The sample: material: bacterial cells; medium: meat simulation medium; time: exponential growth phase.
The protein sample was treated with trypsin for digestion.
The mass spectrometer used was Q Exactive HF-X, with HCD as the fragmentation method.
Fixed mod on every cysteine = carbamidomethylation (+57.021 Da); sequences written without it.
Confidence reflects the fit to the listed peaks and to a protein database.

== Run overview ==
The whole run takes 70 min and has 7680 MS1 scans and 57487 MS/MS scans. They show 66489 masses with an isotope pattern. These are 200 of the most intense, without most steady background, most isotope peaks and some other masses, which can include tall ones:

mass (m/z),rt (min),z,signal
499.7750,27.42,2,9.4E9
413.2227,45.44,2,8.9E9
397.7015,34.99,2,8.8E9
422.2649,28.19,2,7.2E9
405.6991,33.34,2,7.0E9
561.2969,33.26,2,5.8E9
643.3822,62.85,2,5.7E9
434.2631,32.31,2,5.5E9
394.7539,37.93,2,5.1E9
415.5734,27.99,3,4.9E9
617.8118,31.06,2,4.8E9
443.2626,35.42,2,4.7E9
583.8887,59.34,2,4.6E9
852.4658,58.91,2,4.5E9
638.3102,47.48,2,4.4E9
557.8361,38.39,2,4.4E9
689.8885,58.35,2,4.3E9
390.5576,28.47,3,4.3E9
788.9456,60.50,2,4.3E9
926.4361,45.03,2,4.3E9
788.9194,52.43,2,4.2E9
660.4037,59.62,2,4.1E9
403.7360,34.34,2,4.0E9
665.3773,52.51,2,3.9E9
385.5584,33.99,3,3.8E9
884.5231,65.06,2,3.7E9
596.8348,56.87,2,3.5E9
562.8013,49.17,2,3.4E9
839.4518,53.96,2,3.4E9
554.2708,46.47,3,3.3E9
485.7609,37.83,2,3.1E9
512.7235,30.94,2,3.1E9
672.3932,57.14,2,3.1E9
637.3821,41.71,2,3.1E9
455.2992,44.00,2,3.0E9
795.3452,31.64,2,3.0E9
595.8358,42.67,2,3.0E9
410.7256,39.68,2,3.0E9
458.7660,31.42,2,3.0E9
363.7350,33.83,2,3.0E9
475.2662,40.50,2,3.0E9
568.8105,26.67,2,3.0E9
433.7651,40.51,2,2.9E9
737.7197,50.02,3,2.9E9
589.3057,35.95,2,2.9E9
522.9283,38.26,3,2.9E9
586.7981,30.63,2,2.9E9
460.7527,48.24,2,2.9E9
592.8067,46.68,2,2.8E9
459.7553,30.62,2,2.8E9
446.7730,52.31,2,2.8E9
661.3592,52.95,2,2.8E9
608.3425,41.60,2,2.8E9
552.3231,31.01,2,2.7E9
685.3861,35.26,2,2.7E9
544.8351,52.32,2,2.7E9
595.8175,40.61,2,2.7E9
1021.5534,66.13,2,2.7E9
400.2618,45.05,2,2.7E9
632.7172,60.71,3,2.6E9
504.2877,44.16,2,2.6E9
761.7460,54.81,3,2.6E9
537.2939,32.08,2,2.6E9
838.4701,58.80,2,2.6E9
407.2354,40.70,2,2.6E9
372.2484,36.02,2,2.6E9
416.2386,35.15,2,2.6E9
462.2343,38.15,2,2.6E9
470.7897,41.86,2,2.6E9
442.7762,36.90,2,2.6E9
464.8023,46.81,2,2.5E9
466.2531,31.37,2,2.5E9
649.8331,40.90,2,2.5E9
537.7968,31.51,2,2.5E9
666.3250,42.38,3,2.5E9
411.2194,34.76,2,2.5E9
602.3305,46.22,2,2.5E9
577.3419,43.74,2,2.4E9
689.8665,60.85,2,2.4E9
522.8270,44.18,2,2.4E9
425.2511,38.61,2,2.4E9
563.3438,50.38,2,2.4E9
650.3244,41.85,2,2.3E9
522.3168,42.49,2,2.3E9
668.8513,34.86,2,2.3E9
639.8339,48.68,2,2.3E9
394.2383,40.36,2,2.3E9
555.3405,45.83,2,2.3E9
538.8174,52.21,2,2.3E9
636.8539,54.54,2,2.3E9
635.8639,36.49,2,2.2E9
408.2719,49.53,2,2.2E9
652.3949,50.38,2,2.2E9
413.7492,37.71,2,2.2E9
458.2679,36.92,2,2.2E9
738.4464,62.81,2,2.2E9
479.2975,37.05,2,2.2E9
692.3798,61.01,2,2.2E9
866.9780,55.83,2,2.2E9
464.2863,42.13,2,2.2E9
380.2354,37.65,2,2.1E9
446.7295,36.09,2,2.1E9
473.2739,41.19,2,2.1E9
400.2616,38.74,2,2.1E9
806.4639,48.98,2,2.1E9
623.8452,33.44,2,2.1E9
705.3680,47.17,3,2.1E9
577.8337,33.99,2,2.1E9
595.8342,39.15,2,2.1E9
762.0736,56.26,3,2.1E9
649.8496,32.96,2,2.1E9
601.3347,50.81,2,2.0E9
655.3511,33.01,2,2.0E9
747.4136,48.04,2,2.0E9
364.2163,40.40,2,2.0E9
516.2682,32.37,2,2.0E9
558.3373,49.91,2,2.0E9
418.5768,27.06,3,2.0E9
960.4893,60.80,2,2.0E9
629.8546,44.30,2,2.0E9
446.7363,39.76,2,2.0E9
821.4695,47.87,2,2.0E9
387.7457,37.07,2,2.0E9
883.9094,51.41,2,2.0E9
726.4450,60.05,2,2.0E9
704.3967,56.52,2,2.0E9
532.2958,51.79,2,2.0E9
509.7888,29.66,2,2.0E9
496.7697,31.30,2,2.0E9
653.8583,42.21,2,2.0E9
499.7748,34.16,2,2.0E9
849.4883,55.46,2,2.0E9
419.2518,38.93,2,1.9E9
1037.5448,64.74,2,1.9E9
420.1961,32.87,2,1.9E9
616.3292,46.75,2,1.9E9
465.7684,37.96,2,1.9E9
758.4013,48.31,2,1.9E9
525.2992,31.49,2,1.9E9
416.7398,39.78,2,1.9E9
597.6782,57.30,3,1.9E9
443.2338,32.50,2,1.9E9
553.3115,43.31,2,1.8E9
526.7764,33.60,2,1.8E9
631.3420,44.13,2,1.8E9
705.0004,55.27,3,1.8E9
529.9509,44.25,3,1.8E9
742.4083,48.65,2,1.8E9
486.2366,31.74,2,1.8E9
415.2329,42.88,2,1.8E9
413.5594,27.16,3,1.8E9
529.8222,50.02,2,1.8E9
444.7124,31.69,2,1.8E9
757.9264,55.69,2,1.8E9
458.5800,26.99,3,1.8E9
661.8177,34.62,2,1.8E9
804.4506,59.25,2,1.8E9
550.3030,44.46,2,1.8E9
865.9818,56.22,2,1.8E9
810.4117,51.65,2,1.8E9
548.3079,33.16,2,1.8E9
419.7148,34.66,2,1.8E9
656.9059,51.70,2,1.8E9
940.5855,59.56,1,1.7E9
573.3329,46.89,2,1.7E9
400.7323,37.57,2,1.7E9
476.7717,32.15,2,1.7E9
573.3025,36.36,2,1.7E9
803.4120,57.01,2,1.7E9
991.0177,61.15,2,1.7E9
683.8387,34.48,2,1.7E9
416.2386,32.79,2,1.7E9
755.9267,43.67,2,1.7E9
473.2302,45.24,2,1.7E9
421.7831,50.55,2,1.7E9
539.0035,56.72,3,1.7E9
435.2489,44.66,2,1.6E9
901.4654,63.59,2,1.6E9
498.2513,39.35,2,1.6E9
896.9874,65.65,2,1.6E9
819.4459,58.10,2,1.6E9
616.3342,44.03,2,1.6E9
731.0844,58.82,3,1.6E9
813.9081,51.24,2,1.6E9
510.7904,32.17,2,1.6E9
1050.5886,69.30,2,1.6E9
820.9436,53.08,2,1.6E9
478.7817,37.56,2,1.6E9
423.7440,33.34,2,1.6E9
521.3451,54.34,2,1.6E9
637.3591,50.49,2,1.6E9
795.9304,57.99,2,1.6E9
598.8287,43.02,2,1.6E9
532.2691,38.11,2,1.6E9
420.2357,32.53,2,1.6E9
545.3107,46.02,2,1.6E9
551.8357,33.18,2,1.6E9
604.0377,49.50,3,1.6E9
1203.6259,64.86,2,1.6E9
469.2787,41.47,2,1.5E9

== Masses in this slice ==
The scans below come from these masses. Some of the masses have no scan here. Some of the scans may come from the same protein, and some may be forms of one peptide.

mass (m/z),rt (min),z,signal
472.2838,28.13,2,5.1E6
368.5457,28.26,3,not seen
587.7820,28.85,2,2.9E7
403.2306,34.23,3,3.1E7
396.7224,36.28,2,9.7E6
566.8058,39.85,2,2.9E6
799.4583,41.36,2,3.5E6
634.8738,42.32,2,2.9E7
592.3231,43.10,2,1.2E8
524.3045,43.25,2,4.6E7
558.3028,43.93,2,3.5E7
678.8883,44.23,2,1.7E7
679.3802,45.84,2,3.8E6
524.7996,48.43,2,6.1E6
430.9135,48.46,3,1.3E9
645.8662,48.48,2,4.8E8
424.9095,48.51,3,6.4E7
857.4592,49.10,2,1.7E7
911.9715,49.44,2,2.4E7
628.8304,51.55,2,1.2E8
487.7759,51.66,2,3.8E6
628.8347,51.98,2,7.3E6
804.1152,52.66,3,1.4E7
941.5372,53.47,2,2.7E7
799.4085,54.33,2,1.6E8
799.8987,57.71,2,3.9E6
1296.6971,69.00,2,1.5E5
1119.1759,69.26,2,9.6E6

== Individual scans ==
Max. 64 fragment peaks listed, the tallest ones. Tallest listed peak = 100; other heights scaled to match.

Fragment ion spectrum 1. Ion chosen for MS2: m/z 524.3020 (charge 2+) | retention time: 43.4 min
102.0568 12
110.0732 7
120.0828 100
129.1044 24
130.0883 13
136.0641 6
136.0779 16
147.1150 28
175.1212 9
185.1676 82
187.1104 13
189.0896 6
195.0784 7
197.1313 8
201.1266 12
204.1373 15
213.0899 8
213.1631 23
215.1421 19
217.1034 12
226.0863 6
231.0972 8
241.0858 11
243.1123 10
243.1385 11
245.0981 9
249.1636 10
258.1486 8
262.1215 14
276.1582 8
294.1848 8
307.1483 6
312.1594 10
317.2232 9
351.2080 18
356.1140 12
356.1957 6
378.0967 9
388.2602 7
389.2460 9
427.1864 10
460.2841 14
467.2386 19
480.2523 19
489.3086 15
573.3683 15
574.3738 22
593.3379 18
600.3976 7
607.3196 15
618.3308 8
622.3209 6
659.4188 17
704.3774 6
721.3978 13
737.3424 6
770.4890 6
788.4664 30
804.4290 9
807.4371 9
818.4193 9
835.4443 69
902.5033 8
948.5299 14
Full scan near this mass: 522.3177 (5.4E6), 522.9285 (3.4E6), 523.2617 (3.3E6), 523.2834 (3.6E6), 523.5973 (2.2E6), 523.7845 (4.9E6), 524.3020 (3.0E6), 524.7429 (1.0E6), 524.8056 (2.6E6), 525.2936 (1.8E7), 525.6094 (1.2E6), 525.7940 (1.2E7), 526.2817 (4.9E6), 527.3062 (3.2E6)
Best match: VLNQIEGFK 99%
Marked peaks:
imm. E	102.0568
imm. F	120.0828
y1-H2O	129.1044
y1-NH3	130.0883
y1	147.1150
a2	185.1676
b2	213.1631
IE-CO internal	215.1421
NQ internal	243.1123
IE internal	243.1385
y2	294.1848
y3	351.2080
LNQ internal	356.1957
y4	480.2523
y5	593.3379
y6-NH3	704.3774
y6	721.3978
y7-NH3	818.4193
y7	835.4443
y8	948.5299
Probably mixed in: FNEGLTALGK, 2+, precursor 525.29. Ions: y2 204.1373, b2 262.1215, y3 317.2232, y4 388.2602, y5 489.3086, y7 659.4188, y8 788.4664, y9 902.5033

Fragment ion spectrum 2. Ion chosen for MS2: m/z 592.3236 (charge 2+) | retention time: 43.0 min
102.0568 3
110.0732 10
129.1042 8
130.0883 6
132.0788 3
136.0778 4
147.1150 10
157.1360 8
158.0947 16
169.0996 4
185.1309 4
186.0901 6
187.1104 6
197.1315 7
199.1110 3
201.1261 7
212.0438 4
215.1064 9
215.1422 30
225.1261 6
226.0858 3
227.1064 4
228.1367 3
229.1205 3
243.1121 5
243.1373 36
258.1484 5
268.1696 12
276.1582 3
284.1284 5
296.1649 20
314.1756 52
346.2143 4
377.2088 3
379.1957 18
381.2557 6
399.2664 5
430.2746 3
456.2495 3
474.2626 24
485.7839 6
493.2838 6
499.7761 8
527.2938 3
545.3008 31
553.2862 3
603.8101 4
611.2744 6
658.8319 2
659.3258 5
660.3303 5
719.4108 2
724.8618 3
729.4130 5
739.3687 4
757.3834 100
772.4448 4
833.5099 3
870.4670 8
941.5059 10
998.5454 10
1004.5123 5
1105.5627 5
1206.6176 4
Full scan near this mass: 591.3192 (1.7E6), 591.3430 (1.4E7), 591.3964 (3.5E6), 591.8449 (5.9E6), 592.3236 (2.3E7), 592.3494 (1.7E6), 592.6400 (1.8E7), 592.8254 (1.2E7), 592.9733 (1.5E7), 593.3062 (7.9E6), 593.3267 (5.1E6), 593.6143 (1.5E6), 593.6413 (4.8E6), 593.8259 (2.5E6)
Best match: ELAIPDAPTEK 99%
Marked peaks:
a1	102.0568
y1-H2O	129.1042
y1-NH3	130.0883
y1	147.1150
LA-CO internal	157.1360
AP internal	169.0996
LA internal	185.1309
PT internal	199.1110
a2	215.1422
b2-H2O	225.1261
b2	243.1373
y2-H2O	258.1484
y2	276.1582
PDA internal	284.1284
b3-H2O	296.1649
b3	314.1756
y3	377.2088
y7^2	379.1957
y4-H2O	456.2495
y4	474.2626
y5-H2O	527.2938
y5	545.3008
PDAPTE internal	611.2744
y6	660.3303
y7-H2O	739.3687
y7	757.3834
y8	870.4670
y9	941.5059
Probably mixed in: VDINQTTGSMHVFAQK, 3+, precursor 592.64. Ions: b2 215.1064, y3 346.2143, y4 493.2838, y6 729.4130, y9 1004.5123, y10 1105.5627, y11 1206.6176

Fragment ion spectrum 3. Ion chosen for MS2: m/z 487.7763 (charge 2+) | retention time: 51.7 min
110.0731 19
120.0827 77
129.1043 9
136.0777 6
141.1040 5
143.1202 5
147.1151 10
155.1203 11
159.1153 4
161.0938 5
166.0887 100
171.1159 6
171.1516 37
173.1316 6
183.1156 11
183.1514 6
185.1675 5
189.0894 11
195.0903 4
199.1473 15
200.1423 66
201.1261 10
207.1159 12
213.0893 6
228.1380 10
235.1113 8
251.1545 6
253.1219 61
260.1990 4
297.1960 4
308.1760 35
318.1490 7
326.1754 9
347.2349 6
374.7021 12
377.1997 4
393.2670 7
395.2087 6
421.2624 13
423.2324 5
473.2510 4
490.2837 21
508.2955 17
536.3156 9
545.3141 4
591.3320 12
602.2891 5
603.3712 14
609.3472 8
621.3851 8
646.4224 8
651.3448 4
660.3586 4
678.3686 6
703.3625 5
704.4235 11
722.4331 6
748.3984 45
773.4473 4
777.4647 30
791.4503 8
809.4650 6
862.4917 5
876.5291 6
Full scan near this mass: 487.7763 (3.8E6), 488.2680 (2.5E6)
Best match: unassigned

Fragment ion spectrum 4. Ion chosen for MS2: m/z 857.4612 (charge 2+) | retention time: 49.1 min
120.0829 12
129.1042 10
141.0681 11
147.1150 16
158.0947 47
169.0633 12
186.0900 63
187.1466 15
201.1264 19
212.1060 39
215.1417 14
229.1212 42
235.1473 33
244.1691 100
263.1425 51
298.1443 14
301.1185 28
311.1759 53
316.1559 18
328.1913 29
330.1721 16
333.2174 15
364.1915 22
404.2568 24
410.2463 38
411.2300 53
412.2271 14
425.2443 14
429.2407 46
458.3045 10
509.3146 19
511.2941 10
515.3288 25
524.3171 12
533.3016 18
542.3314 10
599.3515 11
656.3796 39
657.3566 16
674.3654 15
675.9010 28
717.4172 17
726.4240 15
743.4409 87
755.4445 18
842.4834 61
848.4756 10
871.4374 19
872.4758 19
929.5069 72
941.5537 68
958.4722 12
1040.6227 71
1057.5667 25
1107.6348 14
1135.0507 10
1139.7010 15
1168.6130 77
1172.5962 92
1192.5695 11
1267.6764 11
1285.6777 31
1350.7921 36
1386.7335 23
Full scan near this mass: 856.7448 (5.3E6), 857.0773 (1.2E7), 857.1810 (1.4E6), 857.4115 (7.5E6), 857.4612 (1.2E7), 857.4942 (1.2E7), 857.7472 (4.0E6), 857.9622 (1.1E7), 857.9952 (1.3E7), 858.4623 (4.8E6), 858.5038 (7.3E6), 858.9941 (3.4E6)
Best match: IDVTLDQGEPIEASVK 99%
Marked peaks:
y1-H2O	129.1042
y1	147.1150
a2	201.1264
b2	229.1212
DVT-H2O internal	298.1443
DQG internal	301.1185
DVT internal	316.1559
b3	328.1913
TLD internal	330.1721
y3	333.2174
y4	404.2568
b4-H2O	411.2300
b4	429.2407
b5-H2O	524.3171
y5	533.3016
b5	542.3314
b6	657.3566
y7	743.4409
y8	872.4758
y9	929.5069
y10	1057.5667
y11	1172.5962
y12-H2O	1267.6764
y12	1285.6777
y13	1386.7335

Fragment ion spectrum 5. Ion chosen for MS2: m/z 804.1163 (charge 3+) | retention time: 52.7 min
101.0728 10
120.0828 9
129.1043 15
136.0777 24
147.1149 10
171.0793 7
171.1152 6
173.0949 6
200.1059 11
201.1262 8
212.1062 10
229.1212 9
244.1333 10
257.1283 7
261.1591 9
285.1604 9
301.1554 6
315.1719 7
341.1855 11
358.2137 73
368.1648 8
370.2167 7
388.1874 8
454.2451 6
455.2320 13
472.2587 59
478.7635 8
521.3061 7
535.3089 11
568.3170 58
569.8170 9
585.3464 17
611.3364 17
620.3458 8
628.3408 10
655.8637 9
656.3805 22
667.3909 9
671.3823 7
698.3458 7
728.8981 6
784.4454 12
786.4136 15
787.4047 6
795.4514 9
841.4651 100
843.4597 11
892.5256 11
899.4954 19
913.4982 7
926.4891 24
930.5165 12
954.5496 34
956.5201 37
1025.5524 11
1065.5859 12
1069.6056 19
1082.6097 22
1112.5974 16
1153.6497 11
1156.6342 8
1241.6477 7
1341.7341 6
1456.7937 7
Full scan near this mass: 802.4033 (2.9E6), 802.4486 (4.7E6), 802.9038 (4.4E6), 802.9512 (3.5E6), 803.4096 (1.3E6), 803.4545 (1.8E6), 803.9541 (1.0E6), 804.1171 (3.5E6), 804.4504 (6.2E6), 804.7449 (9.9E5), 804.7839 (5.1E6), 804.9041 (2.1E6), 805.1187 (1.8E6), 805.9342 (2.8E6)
Best match: IDGDKVSALGLSTAQIGQAINPNK 99%
Marked peaks:
imm. Q	101.0728
y1-H2O	129.1043
y1	147.1149
LG internal	171.1152
TA internal	173.0949
AQ internal	200.1059
a2	201.1262
NP internal	212.1062
b2	229.1212
y2-NH3	244.1333
GQA internal	257.1283
y2	261.1591
GDK internal	301.1554
y3-NH3	341.1855
y3	358.2137
AQIG internal	370.2167
STAQ internal	388.1874
y4-H2O	454.2451
y4-NH3	455.2320
y4	472.2587
b10^2	478.7635
b11^2	535.3089
y5-NH3	568.3170
b12-H2O^2	569.8170
y5	585.3464
b13-H2O^2	620.3458
b6	628.3408
b14-H2O^2	655.8637
y6	656.3805
b7-NH3	698.3458
b15^2	728.8981
y7	784.4454
b8	786.4136
y8	841.4651
b9	899.4954
b19^2	913.4982
y9	954.5496
b10	956.5201
y10-NH3	1065.5859
b11	1069.6056
y10	1082.6097
y11	1153.6497
b12	1156.6342
y13	1341.7341
b15	1456.7937

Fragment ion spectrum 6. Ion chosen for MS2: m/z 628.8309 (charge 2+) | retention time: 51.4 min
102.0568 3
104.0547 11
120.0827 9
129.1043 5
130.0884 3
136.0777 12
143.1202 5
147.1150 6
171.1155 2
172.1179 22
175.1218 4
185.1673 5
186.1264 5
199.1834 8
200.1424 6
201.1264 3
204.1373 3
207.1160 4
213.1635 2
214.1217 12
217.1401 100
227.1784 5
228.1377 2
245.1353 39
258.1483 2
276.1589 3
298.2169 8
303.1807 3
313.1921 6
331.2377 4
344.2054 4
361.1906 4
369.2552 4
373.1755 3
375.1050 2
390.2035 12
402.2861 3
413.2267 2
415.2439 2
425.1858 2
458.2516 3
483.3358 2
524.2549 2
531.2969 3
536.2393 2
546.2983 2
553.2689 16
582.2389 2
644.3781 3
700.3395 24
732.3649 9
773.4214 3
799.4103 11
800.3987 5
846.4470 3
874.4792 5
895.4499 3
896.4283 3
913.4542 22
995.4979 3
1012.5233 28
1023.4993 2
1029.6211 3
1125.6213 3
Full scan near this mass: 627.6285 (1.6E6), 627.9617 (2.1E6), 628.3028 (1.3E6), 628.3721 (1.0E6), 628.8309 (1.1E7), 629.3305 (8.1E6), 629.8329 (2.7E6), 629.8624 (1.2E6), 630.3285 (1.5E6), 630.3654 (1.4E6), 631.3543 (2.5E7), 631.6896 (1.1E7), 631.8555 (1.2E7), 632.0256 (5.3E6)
Best match: MIVNVFYNEK 99%
Marked peaks:
imm. E	102.0568
imm. M	104.0547
imm. F	120.0827
y1-H2O	129.1043
y1-NH3	130.0884
imm. Y	136.0777
y1	147.1150
IV-CO internal	185.1673
VN-CO internal	186.1264
IV internal	213.1635
VN internal	214.1217
a2	217.1401
b2	245.1353
y2-H2O	258.1483
y2	276.1589
VNV internal	313.1921
b3	344.2054
NVF internal	361.1906
y3-NH3	373.1755
y3	390.2035
FYN internal	425.1858
b4	458.2516
NVFY internal	524.2549
y4-NH3	536.2393
y4	553.2689
y5	700.3395
y6	799.4103
y7-H2O	895.4499
y7-NH3	896.4283
y7	913.4542
y8-NH3	995.4979
y8	1012.5233

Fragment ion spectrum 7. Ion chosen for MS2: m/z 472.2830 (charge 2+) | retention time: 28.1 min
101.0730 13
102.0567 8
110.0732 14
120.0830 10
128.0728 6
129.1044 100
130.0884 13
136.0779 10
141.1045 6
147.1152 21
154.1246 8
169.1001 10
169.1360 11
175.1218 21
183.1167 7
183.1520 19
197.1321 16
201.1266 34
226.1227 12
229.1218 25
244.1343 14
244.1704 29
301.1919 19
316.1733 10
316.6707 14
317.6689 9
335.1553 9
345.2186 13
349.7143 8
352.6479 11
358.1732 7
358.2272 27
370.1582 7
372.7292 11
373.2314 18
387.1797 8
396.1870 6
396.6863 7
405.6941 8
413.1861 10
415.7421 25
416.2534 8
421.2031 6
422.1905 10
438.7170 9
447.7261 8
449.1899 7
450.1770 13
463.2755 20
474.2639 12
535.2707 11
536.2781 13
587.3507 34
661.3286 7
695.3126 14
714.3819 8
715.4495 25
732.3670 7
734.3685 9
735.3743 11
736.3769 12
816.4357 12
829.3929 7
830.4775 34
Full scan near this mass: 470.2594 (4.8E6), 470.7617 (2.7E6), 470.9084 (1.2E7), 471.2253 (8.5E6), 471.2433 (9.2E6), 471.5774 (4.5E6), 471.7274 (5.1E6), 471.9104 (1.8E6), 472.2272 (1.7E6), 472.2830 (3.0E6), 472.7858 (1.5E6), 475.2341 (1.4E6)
Best match: IDKLETPK 99%
Marked peaks:
imm. E	102.0567
y1-H2O	129.1044
y1-NH3	130.0884
y1	147.1152
a2	201.1266
b2	229.1218
y2	244.1704
y3	345.2186
y6-NH3^2	349.7143
y6^2	358.2272
y7^2	415.7421
precursor-H2O^2	463.2755
y4	474.2639
y5	587.3507
y6	715.4495
y7	830.4775

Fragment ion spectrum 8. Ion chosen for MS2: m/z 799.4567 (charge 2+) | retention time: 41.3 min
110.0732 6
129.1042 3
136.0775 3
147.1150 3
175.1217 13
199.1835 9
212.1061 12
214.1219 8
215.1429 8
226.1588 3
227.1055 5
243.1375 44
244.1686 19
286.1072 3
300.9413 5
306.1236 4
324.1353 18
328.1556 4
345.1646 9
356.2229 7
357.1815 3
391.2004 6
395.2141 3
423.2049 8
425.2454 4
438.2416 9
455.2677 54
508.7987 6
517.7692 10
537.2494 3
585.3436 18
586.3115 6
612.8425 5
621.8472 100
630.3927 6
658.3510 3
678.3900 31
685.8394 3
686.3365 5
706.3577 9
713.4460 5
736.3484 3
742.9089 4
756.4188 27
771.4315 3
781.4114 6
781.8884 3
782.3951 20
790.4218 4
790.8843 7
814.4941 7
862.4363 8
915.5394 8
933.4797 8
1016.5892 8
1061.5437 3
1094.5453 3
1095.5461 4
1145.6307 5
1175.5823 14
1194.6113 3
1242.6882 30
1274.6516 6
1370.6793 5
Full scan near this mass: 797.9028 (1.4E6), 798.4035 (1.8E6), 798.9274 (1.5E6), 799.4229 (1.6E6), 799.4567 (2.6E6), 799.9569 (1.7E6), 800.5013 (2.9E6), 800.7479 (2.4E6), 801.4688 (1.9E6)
Best match: LELPETTTKPVVDR 99%
Marked peaks:
y1	175.1217
a2	215.1429
KP internal	226.1588
PE internal	227.1055
b2	243.1375
PET internal	328.1556
b3	356.2229
y9^2	508.7987
y5	585.3436
y11-H2O^2	612.8425
y11^2	621.8472
PETTTK internal	658.3510
y12^2	678.3900
y6	713.4460
y13^2	742.9089
y7	814.4941
y8	915.5394
y9	1016.5892
y10	1145.6307
y11	1242.6882

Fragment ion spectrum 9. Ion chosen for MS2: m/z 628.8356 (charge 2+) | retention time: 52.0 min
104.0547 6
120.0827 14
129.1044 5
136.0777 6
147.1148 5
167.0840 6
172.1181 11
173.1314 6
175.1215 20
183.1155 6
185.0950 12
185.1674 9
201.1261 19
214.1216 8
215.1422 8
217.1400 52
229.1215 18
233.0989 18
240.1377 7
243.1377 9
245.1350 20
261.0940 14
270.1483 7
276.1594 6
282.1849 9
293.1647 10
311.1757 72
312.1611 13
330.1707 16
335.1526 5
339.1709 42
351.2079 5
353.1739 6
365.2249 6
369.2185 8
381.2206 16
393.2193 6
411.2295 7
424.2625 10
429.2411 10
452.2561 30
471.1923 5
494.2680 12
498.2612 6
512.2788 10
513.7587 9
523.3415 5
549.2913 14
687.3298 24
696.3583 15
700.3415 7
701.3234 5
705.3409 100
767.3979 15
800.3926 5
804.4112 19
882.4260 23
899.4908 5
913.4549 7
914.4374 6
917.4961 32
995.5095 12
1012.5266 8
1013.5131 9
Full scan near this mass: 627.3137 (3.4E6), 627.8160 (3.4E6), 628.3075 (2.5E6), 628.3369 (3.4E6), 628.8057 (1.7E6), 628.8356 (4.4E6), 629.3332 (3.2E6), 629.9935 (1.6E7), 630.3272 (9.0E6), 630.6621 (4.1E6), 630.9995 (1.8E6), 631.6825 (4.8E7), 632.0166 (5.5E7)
The same precursor as scan 6. Shared peaks include scan 6's b2, y1, y2, y5, y7 and y8.
Best match: MIVNVFYNEK 90%
Marked peaks:
imm. M	104.0547
imm. F	120.0827
y1-H2O	129.1044
imm. Y	136.0777
y1	147.1148
a2	217.1400
b2	245.1350
y2	276.1594
y5	700.3415
y7	913.4549
y8	1012.5266

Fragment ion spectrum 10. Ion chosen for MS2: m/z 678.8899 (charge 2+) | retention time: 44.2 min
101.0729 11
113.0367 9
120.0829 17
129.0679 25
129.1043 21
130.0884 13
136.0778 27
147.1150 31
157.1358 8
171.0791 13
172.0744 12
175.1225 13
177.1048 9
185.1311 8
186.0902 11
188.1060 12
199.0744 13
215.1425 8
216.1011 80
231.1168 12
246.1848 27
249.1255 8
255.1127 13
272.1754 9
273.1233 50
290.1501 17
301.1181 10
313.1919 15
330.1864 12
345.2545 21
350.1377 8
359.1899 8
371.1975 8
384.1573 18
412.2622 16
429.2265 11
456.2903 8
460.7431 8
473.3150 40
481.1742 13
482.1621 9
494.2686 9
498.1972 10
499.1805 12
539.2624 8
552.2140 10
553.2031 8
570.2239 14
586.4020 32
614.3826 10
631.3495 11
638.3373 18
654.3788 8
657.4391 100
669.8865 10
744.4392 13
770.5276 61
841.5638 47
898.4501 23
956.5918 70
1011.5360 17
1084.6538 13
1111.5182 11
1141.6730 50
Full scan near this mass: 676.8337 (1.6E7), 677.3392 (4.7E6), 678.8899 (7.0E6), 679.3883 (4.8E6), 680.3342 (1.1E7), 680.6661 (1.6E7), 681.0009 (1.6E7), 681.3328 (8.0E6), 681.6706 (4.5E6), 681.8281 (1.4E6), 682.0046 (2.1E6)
Best match: TNGQDAIAIQVVK 99%
Marked peaks:
imm. Q	101.0729
y1-H2O	129.1043
y1-NH3	130.0884
y1	147.1150
AI-CO internal	157.1358
NG internal	172.0744
AI internal	185.1311
GQ internal	186.0902
a2	188.1060
b2-NH3	199.0744
b2	216.1011
y2	246.1848
b3-H2O	255.1127
b3	273.1233
GQD internal	301.1181
AIQ internal	313.1919
y3	345.2545
DAIA internal	371.1975
b4-NH3	384.1573
AIQV internal	412.2622
y4-NH3	456.2903
y4	473.3150
b5-H2O	498.1972
b5-NH3	499.1805
b6-NH3	570.2239
y5	586.4020
y6	657.4391
precursor-H2O^2	669.8865
y7	770.5276
y8	841.5638
y9	956.5918
y10	1084.6538
y11	1141.6730

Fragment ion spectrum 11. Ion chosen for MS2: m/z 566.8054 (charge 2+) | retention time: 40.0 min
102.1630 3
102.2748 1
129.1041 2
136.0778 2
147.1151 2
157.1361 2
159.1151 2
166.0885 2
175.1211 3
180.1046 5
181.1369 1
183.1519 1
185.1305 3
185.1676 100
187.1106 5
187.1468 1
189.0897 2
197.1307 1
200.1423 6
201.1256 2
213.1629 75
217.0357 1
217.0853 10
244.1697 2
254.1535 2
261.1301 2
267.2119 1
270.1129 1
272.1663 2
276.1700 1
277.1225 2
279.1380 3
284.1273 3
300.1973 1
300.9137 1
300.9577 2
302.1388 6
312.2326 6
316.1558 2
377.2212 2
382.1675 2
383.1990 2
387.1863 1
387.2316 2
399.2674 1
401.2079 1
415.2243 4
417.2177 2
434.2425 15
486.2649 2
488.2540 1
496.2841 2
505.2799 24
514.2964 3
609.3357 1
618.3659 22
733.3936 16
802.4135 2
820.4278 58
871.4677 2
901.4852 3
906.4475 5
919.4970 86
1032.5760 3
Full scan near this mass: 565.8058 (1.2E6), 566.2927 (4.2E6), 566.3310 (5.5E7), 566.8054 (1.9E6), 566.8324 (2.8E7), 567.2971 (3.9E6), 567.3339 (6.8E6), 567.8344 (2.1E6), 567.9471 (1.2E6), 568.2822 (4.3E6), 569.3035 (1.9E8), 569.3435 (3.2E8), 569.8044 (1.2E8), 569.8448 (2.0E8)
Best match: not identified

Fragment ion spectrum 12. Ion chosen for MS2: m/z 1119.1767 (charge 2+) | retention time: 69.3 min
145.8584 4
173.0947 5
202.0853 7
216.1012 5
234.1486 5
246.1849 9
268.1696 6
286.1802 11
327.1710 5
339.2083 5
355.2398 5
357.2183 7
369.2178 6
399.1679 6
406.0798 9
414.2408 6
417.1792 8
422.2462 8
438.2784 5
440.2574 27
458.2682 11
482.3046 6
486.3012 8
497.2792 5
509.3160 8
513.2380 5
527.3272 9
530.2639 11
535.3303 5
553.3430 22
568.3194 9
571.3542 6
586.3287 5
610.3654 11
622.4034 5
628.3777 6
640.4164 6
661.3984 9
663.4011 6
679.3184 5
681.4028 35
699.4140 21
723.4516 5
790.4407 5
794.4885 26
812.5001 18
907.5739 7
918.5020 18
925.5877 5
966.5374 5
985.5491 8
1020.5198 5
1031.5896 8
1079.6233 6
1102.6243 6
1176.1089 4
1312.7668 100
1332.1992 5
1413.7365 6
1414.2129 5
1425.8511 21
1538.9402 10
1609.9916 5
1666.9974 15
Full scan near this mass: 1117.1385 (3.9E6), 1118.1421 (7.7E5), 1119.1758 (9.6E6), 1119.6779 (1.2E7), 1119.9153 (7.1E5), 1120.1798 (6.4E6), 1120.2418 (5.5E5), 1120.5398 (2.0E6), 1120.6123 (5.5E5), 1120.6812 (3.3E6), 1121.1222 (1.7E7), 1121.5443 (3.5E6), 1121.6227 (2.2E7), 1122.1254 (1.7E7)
Best match: TAIATIGALIPLAIGAEGSGLISK 99%
Marked peaks:
b2	173.0947
GSG internal	202.0853
y2	234.1486
b3-H2O	268.1696
b3	286.1802
b4-H2O	339.2083
IGAL internal	355.2398
b4	357.2183
b5-H2O	440.2574
b5	458.2682
b6-H2O	553.3430
b6	571.3542
b7-H2O	610.3654
b7	628.3777
y7	661.3984
b8-H2O	681.4028
b8	699.4140
y8	790.4407
b9-H2O	794.4885
b9	812.5001
b10-H2O	907.5739
y10	918.5020
b10	925.5877
y11	1031.5896
y12	1102.6243
y14	1312.7668
y15	1425.8511
y16	1538.9402
y18	1666.9974

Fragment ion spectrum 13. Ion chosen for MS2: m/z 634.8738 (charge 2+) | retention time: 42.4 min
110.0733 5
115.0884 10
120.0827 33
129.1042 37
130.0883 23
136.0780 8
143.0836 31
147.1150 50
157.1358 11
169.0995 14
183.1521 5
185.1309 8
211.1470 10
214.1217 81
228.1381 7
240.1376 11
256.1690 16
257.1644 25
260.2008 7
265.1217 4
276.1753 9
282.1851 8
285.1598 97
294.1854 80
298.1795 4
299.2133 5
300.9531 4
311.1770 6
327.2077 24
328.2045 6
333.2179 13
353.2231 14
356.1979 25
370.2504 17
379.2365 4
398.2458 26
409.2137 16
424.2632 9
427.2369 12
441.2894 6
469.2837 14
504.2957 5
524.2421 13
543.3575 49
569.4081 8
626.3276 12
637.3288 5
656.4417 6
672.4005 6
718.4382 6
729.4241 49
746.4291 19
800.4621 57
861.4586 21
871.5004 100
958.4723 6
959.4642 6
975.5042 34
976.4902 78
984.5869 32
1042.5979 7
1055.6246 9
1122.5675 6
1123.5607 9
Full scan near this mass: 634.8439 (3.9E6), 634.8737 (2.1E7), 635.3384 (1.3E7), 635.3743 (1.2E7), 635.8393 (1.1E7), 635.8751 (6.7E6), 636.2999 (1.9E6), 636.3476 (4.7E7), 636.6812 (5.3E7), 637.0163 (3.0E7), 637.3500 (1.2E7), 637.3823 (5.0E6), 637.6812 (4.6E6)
Best match: AAAAIAAGEPLSVK 99%
Marked peaks:
a2	115.0884
y1-H2O	129.1042
y1-NH3	130.0883
b2	143.0836
y1	147.1150
AI-CO internal	157.1358
PL-CO internal	183.1521
AI internal	185.1309
PL internal	211.1470
b3	214.1217
AAI internal	256.1690
a4	257.1644
b4	285.1598
PLS internal	298.1795
AAAI internal	327.2077
y3	333.2179
a5	370.2504
b5	398.2458
a6	441.2894
b6	469.2837
y5	543.3575
y6	672.4005
y7	729.4241
y8	800.4621
y9	871.5004
y10	984.5869
y11	1055.6246

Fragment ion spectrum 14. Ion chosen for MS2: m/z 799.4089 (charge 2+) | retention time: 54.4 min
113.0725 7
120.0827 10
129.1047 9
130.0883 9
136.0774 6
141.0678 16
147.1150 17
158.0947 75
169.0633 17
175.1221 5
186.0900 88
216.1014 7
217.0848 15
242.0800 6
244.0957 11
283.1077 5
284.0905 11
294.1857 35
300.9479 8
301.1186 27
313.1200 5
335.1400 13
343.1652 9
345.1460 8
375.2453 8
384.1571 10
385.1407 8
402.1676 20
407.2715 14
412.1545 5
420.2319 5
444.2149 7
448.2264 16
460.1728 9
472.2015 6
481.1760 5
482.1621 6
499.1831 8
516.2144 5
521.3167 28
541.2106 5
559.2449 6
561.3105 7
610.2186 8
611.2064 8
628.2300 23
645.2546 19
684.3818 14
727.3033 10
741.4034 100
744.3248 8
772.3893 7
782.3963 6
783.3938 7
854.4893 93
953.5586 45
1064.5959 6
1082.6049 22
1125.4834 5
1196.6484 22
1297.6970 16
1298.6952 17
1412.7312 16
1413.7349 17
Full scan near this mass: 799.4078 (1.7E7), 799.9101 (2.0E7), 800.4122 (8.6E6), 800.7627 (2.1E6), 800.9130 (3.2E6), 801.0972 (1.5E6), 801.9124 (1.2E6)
Best match: NADTNEVIGYNLFK 99%
Marked peaks:
imm. F	120.0827
y1-H2O	129.1047
y1-NH3	130.0883
imm. Y	136.0774
y1	147.1150
a2	158.0947
b2-NH3	169.0633
b2	186.0900
TN internal	216.1014
DT internal	217.0848
NE internal	244.0957
b3-H2O	283.1077
b3-NH3	284.0905
y2	294.1857
b3	301.1186
GYN internal	335.1400
NEV internal	343.1652
TNE internal	345.1460
b4-H2O	384.1571
b4-NH3	385.1407
b4	402.1676
y3	407.2715
TNEV internal	444.2149
IGYN internal	448.2264
DTNE internal	460.1728
b5-NH3	499.1831
b5	516.2144
y4	521.3167
b6-NH3	628.2300
b6	645.2546
y5	684.3818
b7-NH3	727.3033
y6	741.4034
b7	744.3248
y7	854.4893
y8	953.5586
y9-H2O	1064.5959
y9	1082.6049
y10	1196.6484
y11	1297.6970
y11+i	1298.6952
y12	1412.7312
y12+i	1413.7349

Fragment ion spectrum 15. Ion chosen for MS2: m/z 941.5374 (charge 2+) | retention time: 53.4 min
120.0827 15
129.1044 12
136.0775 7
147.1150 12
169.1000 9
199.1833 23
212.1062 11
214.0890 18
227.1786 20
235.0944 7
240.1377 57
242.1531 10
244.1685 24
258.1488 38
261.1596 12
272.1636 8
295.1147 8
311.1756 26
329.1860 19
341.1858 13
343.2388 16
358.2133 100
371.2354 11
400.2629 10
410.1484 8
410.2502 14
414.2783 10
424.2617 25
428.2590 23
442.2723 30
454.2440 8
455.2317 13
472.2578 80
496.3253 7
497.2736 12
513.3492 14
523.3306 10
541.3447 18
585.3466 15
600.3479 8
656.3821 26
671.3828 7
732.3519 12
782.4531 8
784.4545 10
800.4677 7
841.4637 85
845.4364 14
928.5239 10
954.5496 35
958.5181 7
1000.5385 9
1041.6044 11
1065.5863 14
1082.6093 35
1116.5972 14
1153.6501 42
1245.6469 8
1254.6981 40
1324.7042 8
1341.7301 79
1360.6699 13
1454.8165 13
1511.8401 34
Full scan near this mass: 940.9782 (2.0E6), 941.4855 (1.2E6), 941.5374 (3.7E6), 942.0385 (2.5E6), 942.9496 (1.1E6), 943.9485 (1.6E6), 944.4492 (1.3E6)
Compared with scan 5, this peptide measures about 528.27 Da lighter. Recurring here: that scan's y4, y5, y6, y8, y9, y10, y11 and y13. Shifted by that mass: that scan's b8 to 258.1488 (b3 here), b9 to 371.2354 (b4 here), b10 to 428.2590 (b5 here), b11 to 541.3447 (b6 here), b15 to 928.5239 (b10 here).
Best match: VSALGLSTAQIGQAINPNK 99%
Marked peaks:
y1-H2O	129.1044
y1	147.1150
b2-H2O	169.1000
NP internal	212.1062
b3-H2O	240.1377
QI internal	242.1531
b3	258.1488
y2	261.1596
SAL internal	272.1636
SALG internal	329.1860
y3-NH3	341.1858
a4	343.2388
y3	358.2133
b4	371.2354
a5	400.2629
b5-H2O	410.2502
b5	428.2590
y4-H2O	454.2440
y4-NH3	455.2317
y4	472.2578
a6	513.3492
b6-H2O	523.3306
b6	541.3447
y5	585.3466
y6	656.3821
b9-H2O	782.4531
b9	800.4677
y8	841.4637
b10	928.5239
y9	954.5496
b11	1041.6044
y10-NH3	1065.5863
y10	1082.6093
y11	1153.6501
y12	1254.6981
y13-NH3	1324.7042
y13	1341.7301
y14	1454.8165
y15	1511.8401

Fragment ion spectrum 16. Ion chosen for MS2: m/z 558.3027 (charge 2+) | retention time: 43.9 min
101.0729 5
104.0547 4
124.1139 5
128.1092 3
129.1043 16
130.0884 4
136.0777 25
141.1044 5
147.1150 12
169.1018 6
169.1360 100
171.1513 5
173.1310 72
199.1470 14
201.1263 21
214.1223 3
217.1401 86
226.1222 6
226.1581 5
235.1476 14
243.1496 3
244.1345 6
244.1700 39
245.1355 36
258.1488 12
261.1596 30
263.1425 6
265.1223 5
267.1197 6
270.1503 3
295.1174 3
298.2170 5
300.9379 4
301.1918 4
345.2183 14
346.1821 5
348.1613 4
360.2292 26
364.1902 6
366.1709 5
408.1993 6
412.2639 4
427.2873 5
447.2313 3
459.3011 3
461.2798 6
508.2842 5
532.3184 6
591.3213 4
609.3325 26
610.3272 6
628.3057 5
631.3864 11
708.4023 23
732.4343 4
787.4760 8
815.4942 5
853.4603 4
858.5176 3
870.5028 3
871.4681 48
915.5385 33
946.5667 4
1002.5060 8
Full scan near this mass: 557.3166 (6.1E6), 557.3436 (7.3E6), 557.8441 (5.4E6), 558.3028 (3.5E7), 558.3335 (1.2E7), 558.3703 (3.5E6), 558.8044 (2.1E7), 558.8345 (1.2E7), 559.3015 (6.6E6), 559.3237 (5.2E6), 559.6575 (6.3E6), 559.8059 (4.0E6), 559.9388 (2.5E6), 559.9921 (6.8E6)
Best match: LMYVTYTPK 99%
Marked peaks:
imm. M	104.0547
y1-H2O	129.1043
y1-NH3	130.0884
imm. Y	136.0777
y1	147.1150
VT-CO internal	173.1310
VT internal	201.1263
a2	217.1401
y2-H2O	226.1581
YV-CO internal	235.1476
y2	244.1700
b2	245.1355
YV internal	263.1425
TY internal	265.1223
MY-CO internal	267.1197
MY internal	295.1174
y3	345.2183
YVT-H2O internal	346.1821
TYT-H2O internal	348.1613
YVT internal	364.1902
TYT internal	366.1709
b3	408.1993
y4	508.2842
y5-H2O	591.3213
y5	609.3325
y6	708.4023
y7-H2O	853.4603
y7	871.4681
y8	1002.5060

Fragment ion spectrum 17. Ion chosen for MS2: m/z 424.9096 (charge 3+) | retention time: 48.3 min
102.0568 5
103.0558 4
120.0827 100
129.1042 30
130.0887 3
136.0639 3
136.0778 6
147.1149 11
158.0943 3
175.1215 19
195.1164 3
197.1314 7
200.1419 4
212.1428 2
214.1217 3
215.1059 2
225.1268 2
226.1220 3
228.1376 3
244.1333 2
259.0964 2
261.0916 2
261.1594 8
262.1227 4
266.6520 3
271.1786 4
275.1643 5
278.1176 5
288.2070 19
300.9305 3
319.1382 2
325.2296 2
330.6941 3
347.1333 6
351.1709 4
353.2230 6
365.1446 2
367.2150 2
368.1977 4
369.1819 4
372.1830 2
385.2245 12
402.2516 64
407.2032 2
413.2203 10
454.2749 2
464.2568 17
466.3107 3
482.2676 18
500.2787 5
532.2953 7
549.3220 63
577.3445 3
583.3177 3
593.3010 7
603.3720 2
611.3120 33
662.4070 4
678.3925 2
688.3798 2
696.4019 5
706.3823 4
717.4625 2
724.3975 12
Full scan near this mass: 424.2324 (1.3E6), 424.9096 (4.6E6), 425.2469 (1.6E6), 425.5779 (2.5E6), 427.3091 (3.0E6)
Best match: [Glu->pyro-Glu]-ELKEELFNLR 70%
Marked peaks:
imm. E	102.0568
imm. F	120.0827
y1-NH3	158.0943
y1	175.1215
a2	197.1314
NL-CO internal	200.1419
b2	225.1268
NL internal	228.1376
EE internal	259.0964
FN internal	262.1227
y4-NH3^2	266.6520
y2-NH3	271.1786
y4^2	275.1643
y2	288.2070
a3	325.2296
b3	353.2230
EEL internal	372.1830
y3-NH3	385.2245
y3	402.2516
a4	454.2749
b4-H2O	464.2568
b4	482.2676
LKEE internal	500.2787
y4-NH3	532.2953
y4	549.3220
a5	583.3177
b5-H2O	593.3010
b5	611.3120
y5	662.4070
a6	696.4019
b6-H2O	706.3823
b6	724.3975

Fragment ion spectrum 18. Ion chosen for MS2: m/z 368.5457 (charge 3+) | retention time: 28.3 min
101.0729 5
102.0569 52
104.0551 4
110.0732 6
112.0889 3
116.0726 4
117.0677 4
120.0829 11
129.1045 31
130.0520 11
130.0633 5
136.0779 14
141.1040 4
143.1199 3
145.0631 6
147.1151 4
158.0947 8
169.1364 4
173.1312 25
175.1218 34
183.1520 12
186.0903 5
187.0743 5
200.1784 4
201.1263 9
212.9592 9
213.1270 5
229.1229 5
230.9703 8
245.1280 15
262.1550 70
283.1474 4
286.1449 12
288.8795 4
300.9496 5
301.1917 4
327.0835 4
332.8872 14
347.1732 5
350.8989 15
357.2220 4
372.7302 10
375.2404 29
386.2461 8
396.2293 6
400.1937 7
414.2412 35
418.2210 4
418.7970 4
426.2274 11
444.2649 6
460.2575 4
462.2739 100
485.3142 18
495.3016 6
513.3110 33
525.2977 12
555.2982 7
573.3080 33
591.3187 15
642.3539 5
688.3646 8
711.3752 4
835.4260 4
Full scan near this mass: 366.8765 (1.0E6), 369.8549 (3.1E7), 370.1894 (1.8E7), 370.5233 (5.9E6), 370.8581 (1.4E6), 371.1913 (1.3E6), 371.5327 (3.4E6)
Best match: KVGEVESISR 99%
Marked peaks:
imm. E	102.0569
imm. R-NH3	112.0889
y1-NH3	158.0947
SI-CO internal	173.1312
y1	175.1218
GE internal	187.0743
a2	200.1784
SI internal	201.1263
EV internal	229.1229
y2-NH3	245.1280
y2	262.1550
VGE internal	286.1449
y3	375.2404
a4	386.2461
b4-H2O	396.2293
b4	414.2412
y4-H2O	444.2649
y4	462.2739
a5	485.3142
b5-H2O	495.3016
b5	513.3110
y5-H2O	573.3080
y5	591.3187
b6	642.3539
b7-H2O	711.3752

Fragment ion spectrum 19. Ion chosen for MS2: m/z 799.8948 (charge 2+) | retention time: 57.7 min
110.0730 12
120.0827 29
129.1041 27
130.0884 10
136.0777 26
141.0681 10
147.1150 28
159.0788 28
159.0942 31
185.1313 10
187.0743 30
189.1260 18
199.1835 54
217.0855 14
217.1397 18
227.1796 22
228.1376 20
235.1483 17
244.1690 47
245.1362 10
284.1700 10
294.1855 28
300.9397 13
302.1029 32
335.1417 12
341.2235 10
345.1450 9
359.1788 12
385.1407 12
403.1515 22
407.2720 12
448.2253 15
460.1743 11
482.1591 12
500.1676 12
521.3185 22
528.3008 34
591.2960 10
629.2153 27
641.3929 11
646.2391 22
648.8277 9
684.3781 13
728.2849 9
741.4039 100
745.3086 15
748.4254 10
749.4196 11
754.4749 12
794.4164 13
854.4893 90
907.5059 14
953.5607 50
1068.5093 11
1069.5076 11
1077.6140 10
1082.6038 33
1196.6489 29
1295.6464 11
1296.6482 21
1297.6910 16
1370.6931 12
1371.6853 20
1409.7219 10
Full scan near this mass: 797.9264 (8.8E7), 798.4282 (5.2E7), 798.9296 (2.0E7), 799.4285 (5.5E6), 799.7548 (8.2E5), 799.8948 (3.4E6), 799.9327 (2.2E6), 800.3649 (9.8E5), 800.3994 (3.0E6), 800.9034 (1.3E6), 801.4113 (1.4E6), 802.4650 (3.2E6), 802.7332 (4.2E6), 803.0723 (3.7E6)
Compared with scan 14, this peptide measures about 0.97 Da heavier. The peaks in common include that scan's y4, y5, y6, y7, y8, y9, y10 and y11. Shifted by that mass: that scan's b6 to 646.2391, b7 to 745.3086.
Best match: N[Deamidated]ADTNEVIGYNLFK 98%
Marked peaks:
imm. F	120.0827
y1-H2O	129.1041
y1-NH3	130.0884
imm. Y	136.0777
y1	147.1150
a2	159.0788
b2	187.0743
DT internal	217.0855
NL internal	228.1376
y2	294.1855
b3	302.1029
GYN internal	335.1417
TNE internal	345.1450
b4-H2O	385.1407
b4	403.1515
y3	407.2720
IGYN internal	448.2253
DTNE internal	460.1743
b5-NH3	500.1676
y4	521.3185
b6-NH3	629.2153
b6	646.2391
y5	684.3781
b7-NH3	728.2849
y6	741.4039
b7	745.3086
y7	854.4893
y8	953.5607
y9	1082.6038
y10	1196.6489
y11	1297.6910

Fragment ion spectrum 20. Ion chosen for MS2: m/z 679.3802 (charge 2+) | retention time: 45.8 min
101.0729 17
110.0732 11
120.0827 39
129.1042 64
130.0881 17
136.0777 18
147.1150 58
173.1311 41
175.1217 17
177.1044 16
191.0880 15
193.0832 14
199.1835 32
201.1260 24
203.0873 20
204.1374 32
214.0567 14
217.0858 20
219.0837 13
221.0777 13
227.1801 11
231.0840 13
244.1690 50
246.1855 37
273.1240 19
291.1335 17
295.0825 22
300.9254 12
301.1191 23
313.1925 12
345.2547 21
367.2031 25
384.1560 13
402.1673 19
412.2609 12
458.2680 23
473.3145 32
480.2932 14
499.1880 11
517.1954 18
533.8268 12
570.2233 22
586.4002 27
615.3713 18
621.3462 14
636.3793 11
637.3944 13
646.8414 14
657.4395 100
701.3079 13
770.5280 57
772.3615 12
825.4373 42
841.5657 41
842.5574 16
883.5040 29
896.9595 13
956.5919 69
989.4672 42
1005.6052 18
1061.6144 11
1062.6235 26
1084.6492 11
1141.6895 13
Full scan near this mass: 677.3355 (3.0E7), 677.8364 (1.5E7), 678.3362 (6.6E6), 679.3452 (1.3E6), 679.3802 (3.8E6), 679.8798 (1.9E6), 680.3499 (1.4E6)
Compared with scan 10, the neutral mass is about 0.98 Da heavier. The peaks in common include that scan's y4, y5, y6, y7, y8, y9, y10 and y11. Moved by the same mass: that scan's b2 to 217.0858.
Best match: TN[Deamidated]GQDAIAIQVVK 98%
Marked peaks:
imm. Q	101.0729
y1-H2O	129.1042
y1-NH3	130.0881
y1	147.1150
b2	217.0858
y2	246.1855
N[Deamidated]GQ internal	301.1191
AIQ internal	313.1925
y3	345.2547
b4-H2O	384.1560
b4	402.1673
AIQV internal	412.2609
y4	473.3145
b5-H2O	499.1880
b5	517.1954
y10-H2O^2	533.8268
b6-H2O	570.2233
y5	586.4002
y6	657.4395
y7	770.5280
b8	772.3615
y8	841.5657
y9	956.5919
y10	1084.6492
y11	1141.6895

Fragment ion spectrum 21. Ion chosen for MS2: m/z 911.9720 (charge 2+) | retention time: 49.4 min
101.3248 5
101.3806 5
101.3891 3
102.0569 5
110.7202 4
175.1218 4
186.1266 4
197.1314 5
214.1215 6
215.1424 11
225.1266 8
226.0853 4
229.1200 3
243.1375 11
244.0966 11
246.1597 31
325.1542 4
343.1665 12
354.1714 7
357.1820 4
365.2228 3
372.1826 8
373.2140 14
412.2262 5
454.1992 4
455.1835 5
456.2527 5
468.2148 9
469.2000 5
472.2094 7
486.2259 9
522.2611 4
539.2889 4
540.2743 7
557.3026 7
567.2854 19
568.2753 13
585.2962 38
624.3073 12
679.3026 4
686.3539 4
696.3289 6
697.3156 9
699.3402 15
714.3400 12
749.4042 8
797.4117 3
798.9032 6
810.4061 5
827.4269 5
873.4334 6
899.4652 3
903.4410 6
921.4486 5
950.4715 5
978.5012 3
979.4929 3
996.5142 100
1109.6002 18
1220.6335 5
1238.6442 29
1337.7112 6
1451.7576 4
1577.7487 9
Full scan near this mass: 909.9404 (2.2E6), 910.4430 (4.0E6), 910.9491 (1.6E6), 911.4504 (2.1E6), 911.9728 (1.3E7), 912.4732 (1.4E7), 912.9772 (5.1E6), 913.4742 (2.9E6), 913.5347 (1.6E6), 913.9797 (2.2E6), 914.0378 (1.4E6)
Best match: ELENVEIPTVNPDPEK 99%
Marked peaks:
a1	102.0569
NV-CO internal	186.1266
NV internal	214.1215
a2	215.1424
b2-H2O	225.1266
EN-H2O internal	226.0853
VE internal	229.1200
b2	243.1375
EN internal	244.0966
ENV-H2O internal	325.1542
ENV internal	343.1665
b3-H2O	354.1714
LEN internal	357.1820
b3	372.1826
y3	373.2140
PTVN internal	412.2262
LENV internal	456.2527
b4-H2O	468.2148
b4-NH3	469.2000
ENVE internal	472.2094
b4	486.2259
a5	557.3026
b5-H2O	567.2854
b5-NH3	568.2753
b5	585.2962
PTVNPD internal	624.3073
b6-H2O	696.3289
b6-NH3	697.3156
y6	699.3402
b6	714.3400
b7-NH3	810.4061
b7	827.4269
y8	899.4652
y9-H2O	978.5012
y9-NH3	979.4929
y9	996.5142
y10	1109.6002
b11-H2O	1220.6335
b11	1238.6442
y12	1337.7112
y13	1451.7576

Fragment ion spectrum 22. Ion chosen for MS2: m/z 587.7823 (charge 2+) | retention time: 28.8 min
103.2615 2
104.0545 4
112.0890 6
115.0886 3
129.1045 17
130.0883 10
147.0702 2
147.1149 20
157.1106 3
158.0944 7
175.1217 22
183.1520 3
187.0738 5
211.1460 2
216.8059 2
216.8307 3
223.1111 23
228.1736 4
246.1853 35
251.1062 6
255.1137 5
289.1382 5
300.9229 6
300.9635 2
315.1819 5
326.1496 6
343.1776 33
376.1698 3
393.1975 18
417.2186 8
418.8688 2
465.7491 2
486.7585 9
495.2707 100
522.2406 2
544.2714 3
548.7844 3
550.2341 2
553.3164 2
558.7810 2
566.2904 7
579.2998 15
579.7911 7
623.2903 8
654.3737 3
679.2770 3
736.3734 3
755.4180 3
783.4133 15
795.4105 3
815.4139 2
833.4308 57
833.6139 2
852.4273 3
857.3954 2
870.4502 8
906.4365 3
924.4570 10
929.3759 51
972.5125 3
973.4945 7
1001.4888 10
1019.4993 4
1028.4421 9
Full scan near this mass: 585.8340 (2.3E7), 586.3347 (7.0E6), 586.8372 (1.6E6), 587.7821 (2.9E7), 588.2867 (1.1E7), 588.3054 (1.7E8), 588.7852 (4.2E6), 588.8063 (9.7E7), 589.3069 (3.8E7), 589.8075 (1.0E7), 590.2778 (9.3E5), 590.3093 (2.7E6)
Best match: SYEDRYDVK 95%
Marked peaks:
imm. R-NH3	112.0890
y1-H2O	129.1045
y1-NH3	130.0883
y1	147.1149
a2	223.1111
y2-H2O	228.1736
y2	246.1853
b2	251.1062
DRYD internal	550.2341
y6	795.4105
y7-H2O	906.4365
y7	924.4570
b7	929.3759
b8	1028.4421
Probably mixed in: ADRPITESMR, 2+, precursor 588.30. Ions: y1 175.1217, b2 187.0738, b3 343.1776, y3 393.1975, y4 522.2406, b5 553.3164, y5 623.2903, y6 736.3734, b7 783.4133, y7 833.4308, b9 1001.4888

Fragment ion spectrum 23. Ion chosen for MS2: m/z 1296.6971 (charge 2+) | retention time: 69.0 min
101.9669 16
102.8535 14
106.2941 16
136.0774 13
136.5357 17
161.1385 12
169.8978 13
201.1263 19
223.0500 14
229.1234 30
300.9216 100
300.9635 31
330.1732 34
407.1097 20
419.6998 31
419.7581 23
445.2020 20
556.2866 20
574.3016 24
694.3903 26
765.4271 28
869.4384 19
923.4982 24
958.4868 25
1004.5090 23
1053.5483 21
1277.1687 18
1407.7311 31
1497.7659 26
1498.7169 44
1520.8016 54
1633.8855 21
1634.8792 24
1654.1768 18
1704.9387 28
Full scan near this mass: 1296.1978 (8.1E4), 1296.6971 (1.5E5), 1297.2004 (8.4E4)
Best match: VEVTDETIAIINEQLSAAGFETLK isolated at M+1 90%
Marked peaks:
a2	201.1263
b2	229.1234
EVT internal	330.1732
EVTD internal	445.2020
y6	694.3903
y7	765.4271
b8-H2O	869.4384
y9	923.4982
b9	958.4868
b10-H2O	1053.5483
y13	1407.7311
y14	1520.8016
y15	1633.8855
y15+i	1634.8792
y16	1704.9387

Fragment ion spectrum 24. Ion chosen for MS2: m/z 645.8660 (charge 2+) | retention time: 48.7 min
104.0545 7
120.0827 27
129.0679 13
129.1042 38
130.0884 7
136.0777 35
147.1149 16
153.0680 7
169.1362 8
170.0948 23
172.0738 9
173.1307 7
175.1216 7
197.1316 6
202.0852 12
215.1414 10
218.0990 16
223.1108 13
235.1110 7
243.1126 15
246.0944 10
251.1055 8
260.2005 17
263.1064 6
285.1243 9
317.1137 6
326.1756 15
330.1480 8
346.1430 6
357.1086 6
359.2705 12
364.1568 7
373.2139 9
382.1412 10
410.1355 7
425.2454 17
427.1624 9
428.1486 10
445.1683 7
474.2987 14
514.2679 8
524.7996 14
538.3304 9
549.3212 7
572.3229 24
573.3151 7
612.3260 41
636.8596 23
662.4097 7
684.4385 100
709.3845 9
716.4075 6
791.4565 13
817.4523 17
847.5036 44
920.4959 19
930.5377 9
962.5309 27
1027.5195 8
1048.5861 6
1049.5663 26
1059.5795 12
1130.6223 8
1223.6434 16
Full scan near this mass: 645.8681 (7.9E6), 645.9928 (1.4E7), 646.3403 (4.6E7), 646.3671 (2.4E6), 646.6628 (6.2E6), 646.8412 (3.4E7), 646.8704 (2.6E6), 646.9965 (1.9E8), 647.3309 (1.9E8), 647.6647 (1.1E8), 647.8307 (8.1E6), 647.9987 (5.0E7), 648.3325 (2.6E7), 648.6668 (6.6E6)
Best match: ELKEELFNLR 99%
Marked peaks:
imm. F	120.0827
y1	175.1216
a2	215.1414
y8^2	524.7996
y4	549.3212
precursor-H2O^2	636.8596
y5	662.4097
y6	791.4565
y7	920.4959
y8	1048.5861

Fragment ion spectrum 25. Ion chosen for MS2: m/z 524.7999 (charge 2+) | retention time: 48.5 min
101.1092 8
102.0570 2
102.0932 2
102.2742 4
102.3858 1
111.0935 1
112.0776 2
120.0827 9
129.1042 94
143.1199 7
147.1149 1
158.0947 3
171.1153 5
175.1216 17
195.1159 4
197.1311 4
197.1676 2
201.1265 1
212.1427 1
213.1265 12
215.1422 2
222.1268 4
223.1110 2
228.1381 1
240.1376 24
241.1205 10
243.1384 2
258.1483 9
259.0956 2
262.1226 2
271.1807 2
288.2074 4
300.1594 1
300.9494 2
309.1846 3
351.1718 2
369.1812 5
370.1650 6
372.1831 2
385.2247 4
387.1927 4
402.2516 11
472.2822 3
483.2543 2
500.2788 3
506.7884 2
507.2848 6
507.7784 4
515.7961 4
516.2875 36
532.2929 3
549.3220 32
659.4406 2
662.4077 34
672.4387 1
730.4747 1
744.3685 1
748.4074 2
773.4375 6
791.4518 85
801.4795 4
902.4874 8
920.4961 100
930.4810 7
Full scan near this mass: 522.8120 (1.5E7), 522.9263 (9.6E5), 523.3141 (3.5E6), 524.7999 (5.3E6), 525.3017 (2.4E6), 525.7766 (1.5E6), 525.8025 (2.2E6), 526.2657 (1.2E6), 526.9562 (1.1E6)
Compared with scan 24, the neutral mass is about 242.13 Da lighter. Recurring here: that scan's y1, y4, y5, y6 and y7.
Best match: KEELFNLR 99%
Marked peaks:
a1	101.1092
imm. E	102.0570
imm. F	120.0827
y1-NH3	158.0947
y1	175.1216
EL-CO internal	215.1422
NL internal	228.1381
b2-H2O	240.1376
b2-NH3	241.1205
EL internal	243.1384
b2	258.1483
EE internal	259.0956
FN internal	262.1226
y2-NH3	271.1807
y2	288.2074
b3-H2O	369.1812
b3-NH3	370.1650
EEL internal	372.1831
y3-NH3	385.2247
b3	387.1927
y3	402.2516
a4	472.2822
b4-NH3	483.2543
b4	500.2788
precursor-H2O^2	515.7961
precursor-NH3^2	516.2875
y4-NH3	532.2929
y4	549.3220
y5	662.4077
b6-NH3	744.3685
y6-H2O	773.4375
y6	791.4518
y7-H2O	902.4874
y7	920.4961

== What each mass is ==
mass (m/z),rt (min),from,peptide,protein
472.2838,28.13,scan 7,IDKLETPK,AcrB/AcrD/AcrF family protein (A0A1D2LEQ3)
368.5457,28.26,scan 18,KVGEVESISR,AcrB/AcrD/AcrF family protein (A0A1D2LEQ3)
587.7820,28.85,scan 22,SYEDRYDVK,AcrB/AcrD/AcrF family protein (A0A1D2LEQ3)
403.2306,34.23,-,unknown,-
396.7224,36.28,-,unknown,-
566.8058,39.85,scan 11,unknown,-
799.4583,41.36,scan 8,LELPETTTKPVVDR,AcrB/AcrD/AcrF family protein (A0A1D2LEQ3)
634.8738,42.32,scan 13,AAAAIAAGEPLSVK,AcrB/AcrD/AcrF family protein (A0A1D2LEQ3)
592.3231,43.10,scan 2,ELAIPDAPTEK,DUF4479 domain-containing protein (A0A1D2LFM6)
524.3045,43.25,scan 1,VLNQIEGFK,AcrB/AcrD/AcrF family protein (A0A1D2LEQ3)
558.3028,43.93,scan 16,LMYVTYTPK,AcrB/AcrD/AcrF family protein (A0A1D2LEQ3)
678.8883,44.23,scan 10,TNGQDAIAIQVVK,AcrB/AcrD/AcrF family protein (A0A1D2LEQ3)
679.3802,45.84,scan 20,TN[Deamidated]GQDAIAIQVVK,AcrB/AcrD/AcrF family protein (A0A1D2LEQ3)
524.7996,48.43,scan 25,KEELFNLR,rpmC
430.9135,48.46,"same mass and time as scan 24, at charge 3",ELKEELFNLR,rpmC
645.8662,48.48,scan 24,ELKEELFNLR,rpmC
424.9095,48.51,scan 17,[Glu->pyro-Glu]-ELKEELFNLR (uncertain),"rpmC, if the peptide is right"
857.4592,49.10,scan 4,IDVTLDQGEPIEASVK,AcrB/AcrD/AcrF family protein (A0A1D2LEQ3)
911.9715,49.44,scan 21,ELENVEIPTVNPDPEK,AcrB/AcrD/AcrF family protein (A0A1D2LEQ3)
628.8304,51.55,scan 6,MIVNVFYNEK,DUF4479 domain-containing protein (A0A1D2LFM6)
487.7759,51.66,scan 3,unknown,-
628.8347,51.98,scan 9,MIVNVFYNEK,DUF4479 domain-containing protein (A0A1D2LFM6)
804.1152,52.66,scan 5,IDGDKVSALGLSTAQIGQAINPNK,AcrB/AcrD/AcrF family protein (A0A1D2LEQ3)
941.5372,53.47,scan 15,VSALGLSTAQIGQAINPNK,AcrB/AcrD/AcrF family protein (A0A1D2LEQ3)
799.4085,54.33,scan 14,NADTNEVIGYNLFK,DUF4479 domain-containing protein (A0A1D2LFM6)
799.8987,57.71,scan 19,N[Deamidated]ADTNEVIGYNLFK,DUF4479 domain-containing protein (A0A1D2LFM6)
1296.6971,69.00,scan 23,VEVTDETIAIINEQLSAAGFETLK isolated at M+1,DUF4479 domain-containing protein (A0A1D2LFM6)
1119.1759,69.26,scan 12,TAIATIGALIPLAIGAEGSGLISK,AcrB/AcrD/AcrF family protein (A0A1D2LEQ3)

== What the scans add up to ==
- Scans 1, 4, 5, 7, 8, 10, 12, 13, 15, 16, 18, 20, 21 and 22: 13 peptides of AcrB/AcrD/AcrF family protein (CNY62_07945, A0A1D2LEQ3). These scans cover residues 116-129, 238-267, 276-298, 317-341, 570-578, 644-652, 717-740, 833-840 and 964-987 of its 1028 residues.
- Scans 2, 6, 9, 14, 19 and 23: 4 peptides of DUF4479 domain-containing protein (CNY62_10185, A0A1D2LFM6). These scans cover residues 1-10, 41-54, 67-90 and 176-186 of its 206 residues.
- Scans 24 and 25: 2 peptides of Large ribosomal subunit protein uL29 (rpmC, A0A1D2L5H8). These scans cover residues 20-29 of its 63 residues. Scan 17 may belong here too.